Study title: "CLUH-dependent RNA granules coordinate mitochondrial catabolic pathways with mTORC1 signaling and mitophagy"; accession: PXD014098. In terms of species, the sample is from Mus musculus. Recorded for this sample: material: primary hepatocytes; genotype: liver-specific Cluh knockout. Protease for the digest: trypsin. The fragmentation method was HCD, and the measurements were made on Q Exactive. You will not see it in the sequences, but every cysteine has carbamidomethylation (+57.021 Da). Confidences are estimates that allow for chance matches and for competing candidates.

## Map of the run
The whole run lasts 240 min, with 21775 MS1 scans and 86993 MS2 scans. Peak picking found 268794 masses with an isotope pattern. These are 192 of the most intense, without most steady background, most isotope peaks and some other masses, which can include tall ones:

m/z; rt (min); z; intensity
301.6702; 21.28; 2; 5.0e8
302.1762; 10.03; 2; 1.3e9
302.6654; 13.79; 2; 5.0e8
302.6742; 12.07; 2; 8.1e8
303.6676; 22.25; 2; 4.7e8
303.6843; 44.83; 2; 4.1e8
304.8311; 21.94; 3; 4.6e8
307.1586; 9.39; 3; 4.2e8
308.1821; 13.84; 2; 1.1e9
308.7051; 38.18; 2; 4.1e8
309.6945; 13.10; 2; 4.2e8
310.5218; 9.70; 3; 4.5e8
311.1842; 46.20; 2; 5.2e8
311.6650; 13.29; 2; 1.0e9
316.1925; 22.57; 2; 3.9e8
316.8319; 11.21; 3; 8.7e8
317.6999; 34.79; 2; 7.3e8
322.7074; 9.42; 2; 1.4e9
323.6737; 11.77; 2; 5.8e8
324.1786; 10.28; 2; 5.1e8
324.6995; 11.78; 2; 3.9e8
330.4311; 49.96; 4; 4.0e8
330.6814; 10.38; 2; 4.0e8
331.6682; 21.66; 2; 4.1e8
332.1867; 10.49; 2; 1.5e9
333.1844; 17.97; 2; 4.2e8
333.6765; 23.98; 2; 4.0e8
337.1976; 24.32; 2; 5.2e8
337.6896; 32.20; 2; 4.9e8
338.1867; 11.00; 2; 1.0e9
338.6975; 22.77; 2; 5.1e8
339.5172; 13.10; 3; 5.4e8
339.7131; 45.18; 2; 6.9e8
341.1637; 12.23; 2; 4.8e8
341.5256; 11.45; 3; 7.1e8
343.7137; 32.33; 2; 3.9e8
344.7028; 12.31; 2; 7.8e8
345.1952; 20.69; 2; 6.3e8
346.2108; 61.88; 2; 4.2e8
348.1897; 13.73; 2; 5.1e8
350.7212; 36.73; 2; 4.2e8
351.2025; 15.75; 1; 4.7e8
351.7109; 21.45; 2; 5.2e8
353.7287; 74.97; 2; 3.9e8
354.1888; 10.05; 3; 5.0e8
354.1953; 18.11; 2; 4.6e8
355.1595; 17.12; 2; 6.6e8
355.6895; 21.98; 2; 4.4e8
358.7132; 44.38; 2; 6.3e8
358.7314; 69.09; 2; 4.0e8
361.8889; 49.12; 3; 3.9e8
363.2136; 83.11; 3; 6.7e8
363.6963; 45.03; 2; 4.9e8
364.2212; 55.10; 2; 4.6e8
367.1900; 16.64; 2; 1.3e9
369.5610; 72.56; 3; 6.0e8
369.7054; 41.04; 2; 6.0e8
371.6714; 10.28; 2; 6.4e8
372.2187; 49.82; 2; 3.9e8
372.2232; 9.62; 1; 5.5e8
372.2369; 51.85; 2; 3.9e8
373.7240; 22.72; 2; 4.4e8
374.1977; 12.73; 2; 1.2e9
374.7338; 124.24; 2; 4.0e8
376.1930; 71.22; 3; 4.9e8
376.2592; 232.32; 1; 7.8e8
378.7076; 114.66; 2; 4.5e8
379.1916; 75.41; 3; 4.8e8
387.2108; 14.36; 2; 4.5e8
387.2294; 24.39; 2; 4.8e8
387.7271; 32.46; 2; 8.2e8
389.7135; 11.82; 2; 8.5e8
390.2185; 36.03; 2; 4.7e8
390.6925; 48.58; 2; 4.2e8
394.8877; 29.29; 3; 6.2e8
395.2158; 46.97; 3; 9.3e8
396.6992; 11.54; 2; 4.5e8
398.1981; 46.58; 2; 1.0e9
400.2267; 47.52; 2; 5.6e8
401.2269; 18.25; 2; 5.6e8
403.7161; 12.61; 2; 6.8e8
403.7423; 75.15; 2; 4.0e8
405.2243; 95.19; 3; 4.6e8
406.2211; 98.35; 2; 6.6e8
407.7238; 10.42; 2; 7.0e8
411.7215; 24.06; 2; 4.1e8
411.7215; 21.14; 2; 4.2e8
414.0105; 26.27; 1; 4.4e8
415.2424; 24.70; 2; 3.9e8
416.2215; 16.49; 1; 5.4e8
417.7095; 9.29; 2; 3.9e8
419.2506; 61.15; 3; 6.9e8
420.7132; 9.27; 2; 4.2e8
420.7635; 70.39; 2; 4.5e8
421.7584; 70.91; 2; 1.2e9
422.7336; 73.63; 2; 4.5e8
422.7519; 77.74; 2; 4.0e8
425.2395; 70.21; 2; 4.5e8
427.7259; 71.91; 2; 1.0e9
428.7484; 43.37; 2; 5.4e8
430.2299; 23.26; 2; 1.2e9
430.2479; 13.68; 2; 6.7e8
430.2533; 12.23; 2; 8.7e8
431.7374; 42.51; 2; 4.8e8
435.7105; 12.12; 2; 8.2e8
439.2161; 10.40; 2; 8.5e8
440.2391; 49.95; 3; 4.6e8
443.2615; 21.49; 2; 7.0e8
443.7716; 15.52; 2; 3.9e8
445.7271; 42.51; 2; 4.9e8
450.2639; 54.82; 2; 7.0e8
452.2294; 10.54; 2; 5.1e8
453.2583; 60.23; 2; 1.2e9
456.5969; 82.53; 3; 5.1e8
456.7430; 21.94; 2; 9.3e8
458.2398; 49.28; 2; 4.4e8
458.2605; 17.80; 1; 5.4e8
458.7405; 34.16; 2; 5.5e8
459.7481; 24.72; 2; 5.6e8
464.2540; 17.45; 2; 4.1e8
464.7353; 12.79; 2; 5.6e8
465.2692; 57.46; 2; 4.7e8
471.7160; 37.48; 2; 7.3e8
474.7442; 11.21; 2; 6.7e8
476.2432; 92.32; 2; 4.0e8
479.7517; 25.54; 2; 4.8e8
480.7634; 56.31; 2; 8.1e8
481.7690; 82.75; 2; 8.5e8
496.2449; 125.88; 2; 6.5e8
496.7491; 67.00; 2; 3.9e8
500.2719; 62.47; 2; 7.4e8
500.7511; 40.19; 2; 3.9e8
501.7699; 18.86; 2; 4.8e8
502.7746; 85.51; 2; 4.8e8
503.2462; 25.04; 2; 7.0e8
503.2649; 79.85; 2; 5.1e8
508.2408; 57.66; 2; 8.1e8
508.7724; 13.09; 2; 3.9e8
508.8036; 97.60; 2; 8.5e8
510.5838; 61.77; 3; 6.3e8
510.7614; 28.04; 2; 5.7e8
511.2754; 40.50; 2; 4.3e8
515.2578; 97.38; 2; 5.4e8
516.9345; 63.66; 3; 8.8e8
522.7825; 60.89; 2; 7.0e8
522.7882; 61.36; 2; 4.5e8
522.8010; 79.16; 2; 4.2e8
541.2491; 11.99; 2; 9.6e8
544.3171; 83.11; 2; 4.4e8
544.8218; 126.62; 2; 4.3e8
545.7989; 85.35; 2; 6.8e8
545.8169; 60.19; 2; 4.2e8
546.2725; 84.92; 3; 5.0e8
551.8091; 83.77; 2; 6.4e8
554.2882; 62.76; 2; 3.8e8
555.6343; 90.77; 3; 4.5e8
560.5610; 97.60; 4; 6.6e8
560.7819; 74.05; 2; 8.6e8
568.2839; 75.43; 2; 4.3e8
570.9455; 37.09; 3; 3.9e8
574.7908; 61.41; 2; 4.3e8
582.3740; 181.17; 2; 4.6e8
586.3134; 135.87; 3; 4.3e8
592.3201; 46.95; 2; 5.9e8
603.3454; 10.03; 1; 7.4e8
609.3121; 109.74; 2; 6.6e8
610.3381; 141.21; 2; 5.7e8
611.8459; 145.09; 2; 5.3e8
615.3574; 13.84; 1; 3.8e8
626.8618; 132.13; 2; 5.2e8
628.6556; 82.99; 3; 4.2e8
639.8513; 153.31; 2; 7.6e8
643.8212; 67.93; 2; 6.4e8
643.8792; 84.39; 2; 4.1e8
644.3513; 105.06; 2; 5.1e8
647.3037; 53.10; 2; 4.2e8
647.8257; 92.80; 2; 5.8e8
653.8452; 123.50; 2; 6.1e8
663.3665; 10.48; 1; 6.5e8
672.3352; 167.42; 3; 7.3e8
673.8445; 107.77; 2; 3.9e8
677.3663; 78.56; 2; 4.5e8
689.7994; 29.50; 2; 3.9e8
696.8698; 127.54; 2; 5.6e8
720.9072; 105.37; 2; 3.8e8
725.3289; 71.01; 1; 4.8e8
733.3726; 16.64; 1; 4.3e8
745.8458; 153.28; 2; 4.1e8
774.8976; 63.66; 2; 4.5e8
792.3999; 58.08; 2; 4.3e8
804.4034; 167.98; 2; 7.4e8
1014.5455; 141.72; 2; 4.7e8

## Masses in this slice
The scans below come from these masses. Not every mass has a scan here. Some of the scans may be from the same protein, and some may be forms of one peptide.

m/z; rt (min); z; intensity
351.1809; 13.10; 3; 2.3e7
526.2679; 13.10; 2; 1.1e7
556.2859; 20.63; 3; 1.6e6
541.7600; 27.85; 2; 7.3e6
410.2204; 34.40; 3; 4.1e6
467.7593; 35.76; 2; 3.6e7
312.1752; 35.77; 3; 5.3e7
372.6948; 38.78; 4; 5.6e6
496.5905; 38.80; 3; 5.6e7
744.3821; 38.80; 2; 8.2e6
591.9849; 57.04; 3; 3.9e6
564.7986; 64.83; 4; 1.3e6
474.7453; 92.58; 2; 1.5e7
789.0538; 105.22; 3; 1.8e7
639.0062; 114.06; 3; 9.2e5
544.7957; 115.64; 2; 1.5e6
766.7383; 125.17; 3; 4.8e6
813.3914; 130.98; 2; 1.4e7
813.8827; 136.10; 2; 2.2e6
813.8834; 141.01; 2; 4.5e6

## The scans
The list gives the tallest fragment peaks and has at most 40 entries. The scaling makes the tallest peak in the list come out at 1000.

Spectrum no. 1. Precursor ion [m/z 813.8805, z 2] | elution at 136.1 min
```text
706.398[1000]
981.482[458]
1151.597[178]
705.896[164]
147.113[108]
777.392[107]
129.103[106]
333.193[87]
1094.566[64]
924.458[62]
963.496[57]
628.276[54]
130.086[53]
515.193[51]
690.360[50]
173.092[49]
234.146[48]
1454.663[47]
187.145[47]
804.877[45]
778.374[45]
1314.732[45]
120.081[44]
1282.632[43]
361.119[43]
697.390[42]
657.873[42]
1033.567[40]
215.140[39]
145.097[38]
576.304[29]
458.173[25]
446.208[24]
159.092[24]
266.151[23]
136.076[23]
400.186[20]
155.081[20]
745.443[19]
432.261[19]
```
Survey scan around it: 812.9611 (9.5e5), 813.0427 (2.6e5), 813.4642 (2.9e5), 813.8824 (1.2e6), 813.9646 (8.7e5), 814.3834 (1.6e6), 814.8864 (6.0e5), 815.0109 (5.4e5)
Matched peaks:
mz,ion
147.113,y(1)
333.193,y(2)
432.261,y(3)
690.360,y(6)
777.392,y(7)
924.458,y(8)
981.482,y(9)
1094.566,y(10)
1151.597,y(11)
1282.632,y(12)
778.374,y(15)²⁺
173.092,b(2)
129.103,y(1)-H2O
130.086,y(1)-NH3
155.081,b(2)-H2O
458.173,b(5)-H2O
515.193,b(6)-H2O
628.276,b(7)-H2O
145.097,a(2)
804.877,prec-H2O²⁺
361.119,int(N(+0.98)GMG)
120.081,imm. F
159.092,imm. W
Candidate sequences:
1) ATN(+0.98)GMGIGFSNGSVWK, very high, 98%

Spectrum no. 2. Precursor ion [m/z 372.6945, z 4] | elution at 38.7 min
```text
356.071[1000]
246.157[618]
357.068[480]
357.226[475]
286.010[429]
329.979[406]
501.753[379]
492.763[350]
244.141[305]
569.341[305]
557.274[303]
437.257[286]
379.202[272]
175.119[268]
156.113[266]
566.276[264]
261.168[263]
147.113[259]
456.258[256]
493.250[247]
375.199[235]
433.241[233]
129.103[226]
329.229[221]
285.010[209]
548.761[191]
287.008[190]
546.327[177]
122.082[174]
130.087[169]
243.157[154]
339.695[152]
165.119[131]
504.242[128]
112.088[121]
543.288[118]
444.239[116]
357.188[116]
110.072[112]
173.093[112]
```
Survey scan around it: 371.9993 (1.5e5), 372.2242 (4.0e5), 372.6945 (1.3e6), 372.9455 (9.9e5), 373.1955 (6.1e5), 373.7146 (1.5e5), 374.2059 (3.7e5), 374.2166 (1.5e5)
Matched peaks:
mz,ion
175.119,y(1)
246.157,y(2)
375.199,y(3)
504.242,y(4)
444.239,y(7)²⁺
501.753,y(8)²⁺
566.276,y(9)²⁺
244.141,b(2)
357.226,b(3)
379.202,b(6)²⁺
492.763,b(8)²⁺
357.188,y(3)-H2O
557.274,y(9)-H2O²⁺
329.229,a(3)
112.088,imm. R-NH3
Candidate sequences:
1) RSIEDRVQEEAR, very high, 99%
Likely interfering peptide: AREVLLASQK (3+, m/z 372.22): y(1) 147.113, y(4) 433.241, b(4) 456.258, y(5) 546.327, b(5) 569.341

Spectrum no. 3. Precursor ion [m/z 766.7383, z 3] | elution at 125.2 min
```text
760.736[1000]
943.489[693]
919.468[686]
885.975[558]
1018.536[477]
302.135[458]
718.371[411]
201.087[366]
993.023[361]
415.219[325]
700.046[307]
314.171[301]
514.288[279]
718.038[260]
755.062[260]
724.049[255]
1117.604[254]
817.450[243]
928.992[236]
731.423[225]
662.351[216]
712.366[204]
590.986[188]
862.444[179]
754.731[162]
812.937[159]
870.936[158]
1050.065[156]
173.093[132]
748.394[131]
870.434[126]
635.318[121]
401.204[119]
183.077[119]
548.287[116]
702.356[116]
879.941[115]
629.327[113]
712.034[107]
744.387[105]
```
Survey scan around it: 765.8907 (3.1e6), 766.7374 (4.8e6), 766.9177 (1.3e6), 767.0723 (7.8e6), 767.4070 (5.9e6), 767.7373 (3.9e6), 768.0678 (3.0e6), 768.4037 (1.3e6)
Matched peaks:
mz,ion
731.423,y(13)²⁺
817.450,y(15)²⁺
885.975,y(16)²⁺
943.489,y(17)²⁺
993.023,y(18)²⁺
662.351,y(18)³⁺
700.046,y(19)³⁺
201.087,b(2)
314.171,b(3)
183.077,b(2)-H2O
173.093,a(2)
760.736,prec-H2O³⁺
Candidate sequences:
1) EALVDHGDVFAGRGRLPVFDK, high, 90%

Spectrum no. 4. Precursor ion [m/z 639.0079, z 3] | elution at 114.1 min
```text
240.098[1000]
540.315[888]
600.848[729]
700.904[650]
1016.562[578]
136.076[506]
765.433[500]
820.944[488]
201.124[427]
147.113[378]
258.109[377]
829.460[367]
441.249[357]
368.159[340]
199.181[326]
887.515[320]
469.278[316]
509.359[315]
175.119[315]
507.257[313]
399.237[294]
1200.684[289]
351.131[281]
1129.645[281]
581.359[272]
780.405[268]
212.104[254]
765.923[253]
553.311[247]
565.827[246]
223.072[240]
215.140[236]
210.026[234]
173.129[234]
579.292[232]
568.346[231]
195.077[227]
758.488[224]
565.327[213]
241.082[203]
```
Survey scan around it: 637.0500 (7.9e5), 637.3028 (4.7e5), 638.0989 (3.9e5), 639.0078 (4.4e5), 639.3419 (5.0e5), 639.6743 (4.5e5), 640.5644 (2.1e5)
Matched peaks:
mz,ion
147.113,y(1)
758.488,y(6)
887.515,y(7)
1016.562,y(8)
1129.645,y(9)
565.327,y(9)²⁺
1200.684,y(10)
600.848,y(10)²⁺
700.904,y(12)²⁺
765.433,y(13)²⁺
829.460,y(14)²⁺
553.311,y(14)³⁺
258.109,b(2)
820.944,y(14)-NH3²⁺
240.098,b(2)-H2O
241.082,b(2)-NH3
368.159,b(3)-H2O
173.129,int(SL-CO)
201.124,int(SL)
565.827,y(9)²⁺ isotope
Candidate sequences:
1) EQQESLALEELELQKK, very high, 99%

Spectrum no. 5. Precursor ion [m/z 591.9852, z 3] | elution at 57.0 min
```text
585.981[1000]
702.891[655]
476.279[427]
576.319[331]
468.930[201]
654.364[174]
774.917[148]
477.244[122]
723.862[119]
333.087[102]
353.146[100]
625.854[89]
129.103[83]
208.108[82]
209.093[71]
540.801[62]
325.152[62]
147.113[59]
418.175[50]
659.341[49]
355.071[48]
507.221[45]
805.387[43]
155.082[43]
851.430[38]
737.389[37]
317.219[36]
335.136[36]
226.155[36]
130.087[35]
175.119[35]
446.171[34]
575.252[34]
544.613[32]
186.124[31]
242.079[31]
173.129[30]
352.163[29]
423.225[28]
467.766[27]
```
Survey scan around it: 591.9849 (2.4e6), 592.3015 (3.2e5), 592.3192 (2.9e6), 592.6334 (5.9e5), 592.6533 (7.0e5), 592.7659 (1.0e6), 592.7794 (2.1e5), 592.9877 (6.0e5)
Matched peaks:
mz,ion
175.119,y(1)
476.279,y(10)²⁺
540.801,y(11)²⁺
576.319,y(12)²⁺
625.854,y(13)²⁺
654.364,y(14)²⁺
702.891,y(15)²⁺
774.917,y(17)²⁺
467.766,y(10)-NH3²⁺
208.108,b(2)-H2O
209.093,b(2)-NH3
352.163,b(4)-H2O
353.146,b(4)-NH3
507.221,b(6)-NH3
805.387,b(9)-H2O
585.981,prec-H2O³⁺
155.082,int(PG)
Candidate sequences:
1) QPGSPGVAEPGAPVRAAGR, high, 90%

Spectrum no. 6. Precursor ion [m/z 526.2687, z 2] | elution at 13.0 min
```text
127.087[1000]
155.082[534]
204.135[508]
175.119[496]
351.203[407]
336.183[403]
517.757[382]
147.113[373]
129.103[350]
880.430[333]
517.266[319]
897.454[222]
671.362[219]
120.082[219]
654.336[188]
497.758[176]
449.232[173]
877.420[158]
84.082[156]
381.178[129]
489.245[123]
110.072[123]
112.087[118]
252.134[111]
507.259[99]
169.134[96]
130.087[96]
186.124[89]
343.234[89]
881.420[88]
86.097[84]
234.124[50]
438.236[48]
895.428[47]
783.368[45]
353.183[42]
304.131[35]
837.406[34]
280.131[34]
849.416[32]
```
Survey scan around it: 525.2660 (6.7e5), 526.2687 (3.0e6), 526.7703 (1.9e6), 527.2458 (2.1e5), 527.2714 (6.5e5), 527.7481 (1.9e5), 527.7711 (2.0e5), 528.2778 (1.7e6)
Matched peaks:
mz,ion
175.119,y(1)
671.362,y(5)
336.183,y(5)²⁺
897.454,y(7)
449.232,y(7)²⁺
497.758,y(8)²⁺
155.082,b(2)
252.134,b(3)
381.178,b(4)
877.420,b(8)
654.336,y(5)-NH3
783.368,y(6)-NH3
880.430,y(7)-NH3
489.245,y(8)-NH3²⁺
234.124,b(3)-H2O
127.087,a(2)
353.183,a(4)
517.266,prec-H2O²⁺
517.757,prec-NH3²⁺
112.087,imm. R-NH3
Candidate sequences:
1) GPPEPNRER, very high, 99%

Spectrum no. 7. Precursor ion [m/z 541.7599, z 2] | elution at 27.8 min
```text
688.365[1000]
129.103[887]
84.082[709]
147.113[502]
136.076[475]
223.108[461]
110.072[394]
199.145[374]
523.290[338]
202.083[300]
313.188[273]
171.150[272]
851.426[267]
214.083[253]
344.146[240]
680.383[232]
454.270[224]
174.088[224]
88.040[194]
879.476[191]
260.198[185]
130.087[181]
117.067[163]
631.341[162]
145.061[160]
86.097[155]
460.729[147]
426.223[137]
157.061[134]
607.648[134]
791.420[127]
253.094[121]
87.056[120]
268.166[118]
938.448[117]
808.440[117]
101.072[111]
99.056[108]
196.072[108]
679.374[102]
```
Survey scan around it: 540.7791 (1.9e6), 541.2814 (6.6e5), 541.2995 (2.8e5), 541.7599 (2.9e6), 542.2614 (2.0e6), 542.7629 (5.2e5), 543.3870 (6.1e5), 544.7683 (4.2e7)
Matched peaks:
mz,ion
147.113,y(1)
260.198,y(2)
631.341,y(5)
688.365,y(6)
851.426,y(7)
426.223,y(7)²⁺
938.448,y(8)
145.061,b(2)
129.103,y(1)-H2O
130.087,y(1)-NH3
460.729,y(8)-H2O²⁺
214.083,b(3)-H2O
117.067,a(2)
84.082,imm. K-NH3
86.097,imm. L/I
87.056,imm. N
101.072,imm. Q
136.076,imm. Y
Candidate sequences:
1) GSSYGNQELK, very high, 99%

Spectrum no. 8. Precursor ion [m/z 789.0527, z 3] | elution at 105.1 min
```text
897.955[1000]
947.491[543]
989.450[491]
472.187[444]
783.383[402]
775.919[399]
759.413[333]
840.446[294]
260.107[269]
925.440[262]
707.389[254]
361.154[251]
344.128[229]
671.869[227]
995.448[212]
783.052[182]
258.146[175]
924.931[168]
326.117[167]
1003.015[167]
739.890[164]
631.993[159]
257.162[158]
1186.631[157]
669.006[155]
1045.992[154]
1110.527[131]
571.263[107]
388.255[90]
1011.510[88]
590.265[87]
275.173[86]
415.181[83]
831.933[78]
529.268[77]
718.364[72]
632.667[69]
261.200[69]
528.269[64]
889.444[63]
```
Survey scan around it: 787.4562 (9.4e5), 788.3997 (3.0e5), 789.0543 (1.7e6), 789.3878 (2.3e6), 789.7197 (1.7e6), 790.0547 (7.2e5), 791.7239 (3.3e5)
Matched peaks:
mz,ion
275.173,y(2)
388.255,y(3)
924.931,b(16)²⁺
989.450,b(17)²⁺
1045.992,b(18)²⁺
257.162,y(2)-H2O
258.146,y(2)-NH3
783.052,prec-H2O³⁺
783.383,prec-NH3³⁺
925.440,b(16)²⁺ isotope
Candidate sequences:
1) EEEM(+15.99)TGKVTDLQTQLEELQK, very low, 25%

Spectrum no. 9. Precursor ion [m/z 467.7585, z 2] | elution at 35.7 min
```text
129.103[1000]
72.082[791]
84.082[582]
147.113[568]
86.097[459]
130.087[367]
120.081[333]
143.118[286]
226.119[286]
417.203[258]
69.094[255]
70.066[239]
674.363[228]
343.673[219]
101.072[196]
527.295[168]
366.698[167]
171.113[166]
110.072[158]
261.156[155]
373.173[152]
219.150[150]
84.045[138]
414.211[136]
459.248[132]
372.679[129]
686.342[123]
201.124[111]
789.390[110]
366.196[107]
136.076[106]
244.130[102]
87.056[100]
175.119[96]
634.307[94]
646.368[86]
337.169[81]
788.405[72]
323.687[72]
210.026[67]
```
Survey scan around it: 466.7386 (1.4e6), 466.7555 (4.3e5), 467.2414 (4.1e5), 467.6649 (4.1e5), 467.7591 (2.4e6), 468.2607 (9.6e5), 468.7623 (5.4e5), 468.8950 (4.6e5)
Matched peaks:
mz,ion
147.113,y(1)
261.156,y(2)
414.211,b(4)
527.295,b(5)
674.363,b(6)
788.405,b(7)
129.103,y(1)-H2O
130.087,y(1)-NH3
244.130,y(2)-NH3
646.368,a(6)
459.248,prec-NH3²⁺
84.082,imm. K-NH3
86.097,imm. L/I
87.056,imm. N
120.081,imm. F
Candidate sequences:
1) AARDIFNK, very high, 99%

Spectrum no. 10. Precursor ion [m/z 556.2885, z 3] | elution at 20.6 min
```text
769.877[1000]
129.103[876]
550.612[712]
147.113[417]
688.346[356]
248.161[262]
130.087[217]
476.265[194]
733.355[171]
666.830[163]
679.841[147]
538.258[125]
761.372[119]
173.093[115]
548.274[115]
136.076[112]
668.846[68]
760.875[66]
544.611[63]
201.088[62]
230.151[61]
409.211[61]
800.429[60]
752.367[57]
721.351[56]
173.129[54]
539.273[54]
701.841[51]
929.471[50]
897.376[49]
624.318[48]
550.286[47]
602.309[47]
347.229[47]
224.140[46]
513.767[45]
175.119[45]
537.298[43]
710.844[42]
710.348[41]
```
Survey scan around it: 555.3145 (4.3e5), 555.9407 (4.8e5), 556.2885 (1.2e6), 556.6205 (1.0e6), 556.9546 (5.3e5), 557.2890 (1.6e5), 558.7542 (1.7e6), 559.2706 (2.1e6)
Matched peaks:
mz,ion
147.113,y(1)
248.161,y(2)
624.318,y(10)²⁺
688.346,y(11)²⁺
769.877,y(12)²⁺
602.309,b(9)²⁺
666.830,b(10)²⁺
710.348,b(11)²⁺
760.875,b(12)²⁺
129.103,y(1)-H2O
130.087,y(1)-NH3
230.151,y(2)-H2O
679.841,y(11)-NH3²⁺
761.372,y(12)-NH3²⁺
929.471,b(7)-NH3
701.841,b(11)-NH3²⁺
752.367,b(12)-NH3²⁺
550.286,prec-H2O³⁺
550.612,prec-NH3³⁺
136.076,imm. Y
710.844,b(11)²⁺ isotope
Candidate sequences:
1) KYQQRLEQEESTK, high, 90%

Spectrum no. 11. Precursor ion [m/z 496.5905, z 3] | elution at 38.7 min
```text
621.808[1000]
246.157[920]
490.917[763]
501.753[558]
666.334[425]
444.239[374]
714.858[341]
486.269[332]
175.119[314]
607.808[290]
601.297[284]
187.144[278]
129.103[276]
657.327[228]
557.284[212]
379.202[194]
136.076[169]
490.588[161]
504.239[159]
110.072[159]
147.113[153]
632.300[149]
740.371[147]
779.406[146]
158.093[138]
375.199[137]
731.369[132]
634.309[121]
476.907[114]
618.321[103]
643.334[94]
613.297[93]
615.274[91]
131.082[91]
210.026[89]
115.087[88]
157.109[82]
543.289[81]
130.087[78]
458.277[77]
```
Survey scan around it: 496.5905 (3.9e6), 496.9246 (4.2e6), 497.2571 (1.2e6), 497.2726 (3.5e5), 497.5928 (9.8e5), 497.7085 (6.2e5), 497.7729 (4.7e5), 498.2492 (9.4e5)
Same neutral mass as scan 2, at another charge and at about the same time. Recurring here: that scan's b(6)²⁺, y(1), y(2), y(3), y(4), y(7)²⁺ and y(8)²⁺.
Matched peaks:
mz,ion
175.119,y(1)
246.157,y(2)
375.199,y(3)
504.239,y(4)
632.300,y(5)
731.369,y(6)
444.239,y(7)²⁺
501.753,y(8)²⁺
666.334,y(11)²⁺
486.269,b(4)
601.297,b(5)
379.202,b(6)²⁺
557.284,b(9)²⁺
621.808,b(10)²⁺
657.327,b(11)²⁺
157.109,y(1)-H2O
158.093,y(1)-NH3
615.274,y(5)-NH3
740.371,b(6)-NH3
613.297,b(10)-NH3²⁺
490.588,prec-H2O³⁺
490.917,prec-NH3³⁺
Candidate sequences:
1) RSIEDRVQEEAR, very high, 99%

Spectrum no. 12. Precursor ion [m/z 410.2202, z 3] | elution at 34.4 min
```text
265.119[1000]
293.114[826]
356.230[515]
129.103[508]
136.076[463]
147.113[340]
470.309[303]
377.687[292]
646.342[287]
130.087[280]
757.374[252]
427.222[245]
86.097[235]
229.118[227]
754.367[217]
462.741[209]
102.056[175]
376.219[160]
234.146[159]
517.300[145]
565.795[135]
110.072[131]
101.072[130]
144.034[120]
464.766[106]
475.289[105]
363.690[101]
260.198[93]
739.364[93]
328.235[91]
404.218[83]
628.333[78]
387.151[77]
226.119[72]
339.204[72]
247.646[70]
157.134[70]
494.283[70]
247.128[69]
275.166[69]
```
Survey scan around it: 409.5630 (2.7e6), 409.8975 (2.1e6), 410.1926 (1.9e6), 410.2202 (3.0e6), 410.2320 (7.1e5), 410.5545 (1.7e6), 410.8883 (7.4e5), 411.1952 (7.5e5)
Matched peaks:
mz,ion
147.113,y(1)
234.146,y(2)
376.219,y(4)
475.289,y(5)
494.283,b(4)
247.646,b(4)²⁺
754.367,b(6)
377.687,b(6)²⁺
427.222,b(7)²⁺
462.741,b(8)²⁺
129.103,y(1)-H2O
130.087,y(1)-NH3
404.218,prec-H2O³⁺
86.097,imm. L/I
102.056,imm. E
110.072,imm. H
Candidate sequences:
1) HRISMEVAASK, very high, 99%

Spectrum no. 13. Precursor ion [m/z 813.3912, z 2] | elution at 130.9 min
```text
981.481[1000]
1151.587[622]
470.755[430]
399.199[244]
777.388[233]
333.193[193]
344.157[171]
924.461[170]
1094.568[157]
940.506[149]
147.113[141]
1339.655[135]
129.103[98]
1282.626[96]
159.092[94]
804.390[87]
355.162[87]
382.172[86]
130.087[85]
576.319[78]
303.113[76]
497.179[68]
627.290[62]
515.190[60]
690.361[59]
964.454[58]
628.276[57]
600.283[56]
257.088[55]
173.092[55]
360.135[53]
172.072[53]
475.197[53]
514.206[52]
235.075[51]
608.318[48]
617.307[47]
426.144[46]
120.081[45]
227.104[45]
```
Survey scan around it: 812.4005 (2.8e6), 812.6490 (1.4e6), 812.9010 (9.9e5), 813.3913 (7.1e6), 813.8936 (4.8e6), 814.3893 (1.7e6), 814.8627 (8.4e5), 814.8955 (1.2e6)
Relative to scan 1, this peptide measures about 0.98 Da lighter. The peaks in common include that scan's y(2), y(6), y(7), y(8), y(9), y(10), y(11) and y(12).
Matched peaks:
mz,ion
147.113,y(1)
333.193,y(2)
576.319,y(5)
690.361,y(6)
777.388,y(7)
924.461,y(8)
981.481,y(9)
1094.568,y(10)
1151.587,y(11)
1282.626,y(12)
1339.655,y(13)
173.092,b(2)
344.157,b(4)
475.197,b(5)
129.103,y(1)-H2O
130.087,y(1)-NH3
964.454,y(9)-NH3
514.206,b(6)-H2O
515.190,b(6)-NH3
627.290,b(7)-H2O
628.276,b(7)-NH3
804.390,prec-H2O²⁺
172.072,int(NG)
303.113,int(NGM)
360.135,int(NGMG)
120.081,imm. F
159.092,imm. W
Candidate sequences:
1) ATNGMGIGFSNGSVWK, very high, 99%

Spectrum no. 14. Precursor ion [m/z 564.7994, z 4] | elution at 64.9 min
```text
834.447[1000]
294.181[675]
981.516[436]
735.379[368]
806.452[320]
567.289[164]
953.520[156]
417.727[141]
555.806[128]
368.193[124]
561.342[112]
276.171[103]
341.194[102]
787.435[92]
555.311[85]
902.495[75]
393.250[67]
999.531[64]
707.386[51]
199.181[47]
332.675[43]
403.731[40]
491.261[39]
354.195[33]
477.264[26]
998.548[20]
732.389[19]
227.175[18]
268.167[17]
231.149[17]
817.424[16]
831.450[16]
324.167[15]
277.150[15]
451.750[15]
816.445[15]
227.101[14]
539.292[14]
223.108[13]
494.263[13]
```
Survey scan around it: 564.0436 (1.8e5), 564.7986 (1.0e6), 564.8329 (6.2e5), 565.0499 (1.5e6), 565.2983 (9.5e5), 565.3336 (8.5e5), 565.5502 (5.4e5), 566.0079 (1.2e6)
Matched peaks: nothing assigned
Candidate sequences: no peptide assigned

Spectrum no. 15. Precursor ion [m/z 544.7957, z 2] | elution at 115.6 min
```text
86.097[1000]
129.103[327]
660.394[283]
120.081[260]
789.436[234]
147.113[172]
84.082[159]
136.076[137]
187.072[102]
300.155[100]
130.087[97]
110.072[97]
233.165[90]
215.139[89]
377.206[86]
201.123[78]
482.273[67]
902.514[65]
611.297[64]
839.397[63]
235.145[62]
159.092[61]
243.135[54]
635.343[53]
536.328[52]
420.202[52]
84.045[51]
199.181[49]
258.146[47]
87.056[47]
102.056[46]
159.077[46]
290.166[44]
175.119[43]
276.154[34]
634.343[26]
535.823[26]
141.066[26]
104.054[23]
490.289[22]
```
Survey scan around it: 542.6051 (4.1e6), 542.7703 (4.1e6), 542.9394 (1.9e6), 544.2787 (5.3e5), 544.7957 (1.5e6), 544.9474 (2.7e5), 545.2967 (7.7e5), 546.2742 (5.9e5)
Matched peaks:
mz,ion
147.113,y(1)
276.154,y(2)
377.206,y(3)
490.289,y(4)
660.394,y(6)
789.436,y(7)
902.514,y(8)
187.072,b(2)
300.155,b(3)
129.103,y(1)-H2O
130.087,y(1)-NH3
258.146,y(2)-H2O
159.077,a(2)
215.139,int(LT)
243.135,int(IE)
84.045,imm. E-H2O
84.082,imm. K-NH3
86.097,imm. L/I
102.056,imm. E
Candidate sequences:
1) ADIEGLLTEK, very high, 99%

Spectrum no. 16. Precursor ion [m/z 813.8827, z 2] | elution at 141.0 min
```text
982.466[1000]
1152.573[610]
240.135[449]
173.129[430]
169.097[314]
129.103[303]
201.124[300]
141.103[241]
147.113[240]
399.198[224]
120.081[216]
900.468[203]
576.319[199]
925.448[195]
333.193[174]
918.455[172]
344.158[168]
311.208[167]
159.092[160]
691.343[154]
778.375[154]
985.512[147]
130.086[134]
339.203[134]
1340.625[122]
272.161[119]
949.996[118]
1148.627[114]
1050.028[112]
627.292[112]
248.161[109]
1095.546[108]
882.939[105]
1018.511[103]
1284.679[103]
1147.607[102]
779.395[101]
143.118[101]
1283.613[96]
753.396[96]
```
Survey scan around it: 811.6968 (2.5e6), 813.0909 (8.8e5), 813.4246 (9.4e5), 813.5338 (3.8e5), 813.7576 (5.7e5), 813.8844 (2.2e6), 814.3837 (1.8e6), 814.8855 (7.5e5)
Relative to scan 13, the neutral mass is about 0.98 Da heavier. Shared peaks include that scan's b(4), y(1), y(2) and y(5). Shifted by that mass: scan 13's y(6) to 691.343, y(7) to 778.375, y(8) to 925.448, y(9) to 982.466, y(10) to 1095.546.
Matched peaks:
mz,ion
147.113,y(1)
333.193,y(2)
576.319,y(5)
691.343,y(6)
778.375,y(7)
925.448,y(8)
982.466,y(9)
1095.546,y(10)
1152.573,y(11)
1283.613,y(12)
1340.625,y(13)
344.158,b(4)
129.103,y(1)-H2O
130.086,y(1)-NH3
627.292,b(7)-H2O
120.081,imm. F
159.092,imm. W
Candidate sequences:
1) ATNGMGIGFSN(+0.98)GSVWK, very high, 99%

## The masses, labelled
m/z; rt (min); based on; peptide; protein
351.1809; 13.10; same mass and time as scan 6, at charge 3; GPPEPNRER; Slc35a3
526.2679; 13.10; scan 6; GPPEPNRER; Slc35a3
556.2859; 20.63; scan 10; KYQQRLEQEESTK; Golga4
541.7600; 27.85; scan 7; GSSYGNQELK; Agpat3
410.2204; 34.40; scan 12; HRISMEVAASK; Agpat3
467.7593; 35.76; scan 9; AARDIFNK; Vdac2
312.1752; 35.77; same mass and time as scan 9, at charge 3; AARDIFNK; Vdac2
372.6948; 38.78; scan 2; RSIEDRVQEEAR; Cyp2c54 (or a close relative)
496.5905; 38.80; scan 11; RSIEDRVQEEAR; Cyp2c54 (or a close relative)
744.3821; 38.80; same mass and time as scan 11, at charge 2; RSIEDRVQEEAR; Cyp2c54 (or a close relative)
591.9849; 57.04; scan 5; QPGSPGVAEPGAPVRAAGR; Slc35a3
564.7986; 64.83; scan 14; unknown; -
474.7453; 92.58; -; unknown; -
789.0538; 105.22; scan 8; EEEM(+15.99)TGKVTDLQTQLEELQK (only a guess); Golga4, if the peptide is right
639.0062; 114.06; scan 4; EQQESLALEELELQKK; Golga4
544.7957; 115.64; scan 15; ADIEGLLTEK; Golga4
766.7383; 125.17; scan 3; EALVDHGDVFAGRGRLPVFDK; Cyp2c54
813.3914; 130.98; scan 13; ATNGMGIGFSNGSVWK; Cyp2c54
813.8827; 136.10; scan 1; ATN(+0.98)GMGIGFSNGSVWK; Cyp2c54
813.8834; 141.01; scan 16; ATNGMGIGFSN(+0.98)GSVWK; Cyp2c54

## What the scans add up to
- Scans 1, 2, 3, 11, 13 and 16: 3 peptides of Cytochrome P450 2C54 (Cyp2c54, Q6XVG2). These scans cover residues 85-121 and 139-150 of its 490 residues. 1 of the peptides could also come from a close relative.
- Scans 4, 10 and 15: 3 peptides of Golgin subfamily A member 4 (Golga4, Q91VW5). These scans cover residues 550-565, 1326-1335 and 2098-2110 of its 2238 residues. Scan 8 may belong here too.
- Scans 5 and 6: 2 peptides of Solute carrier family 35 (UDP-N-acetylglucosamine (UDP-GlcNAc) transporter), member 3 (Slc35a3, E9Q3V2). These scans cover residues 51-59 and 112-130 of its 202 residues.
- Scans 7 and 12: 2 peptides of 1-acyl-sn-glycerol-3-phosphate acyltransferase gamma (Agpat3, Q9D517). These scans cover residues 185-195 and 364-373 of its 376 residues.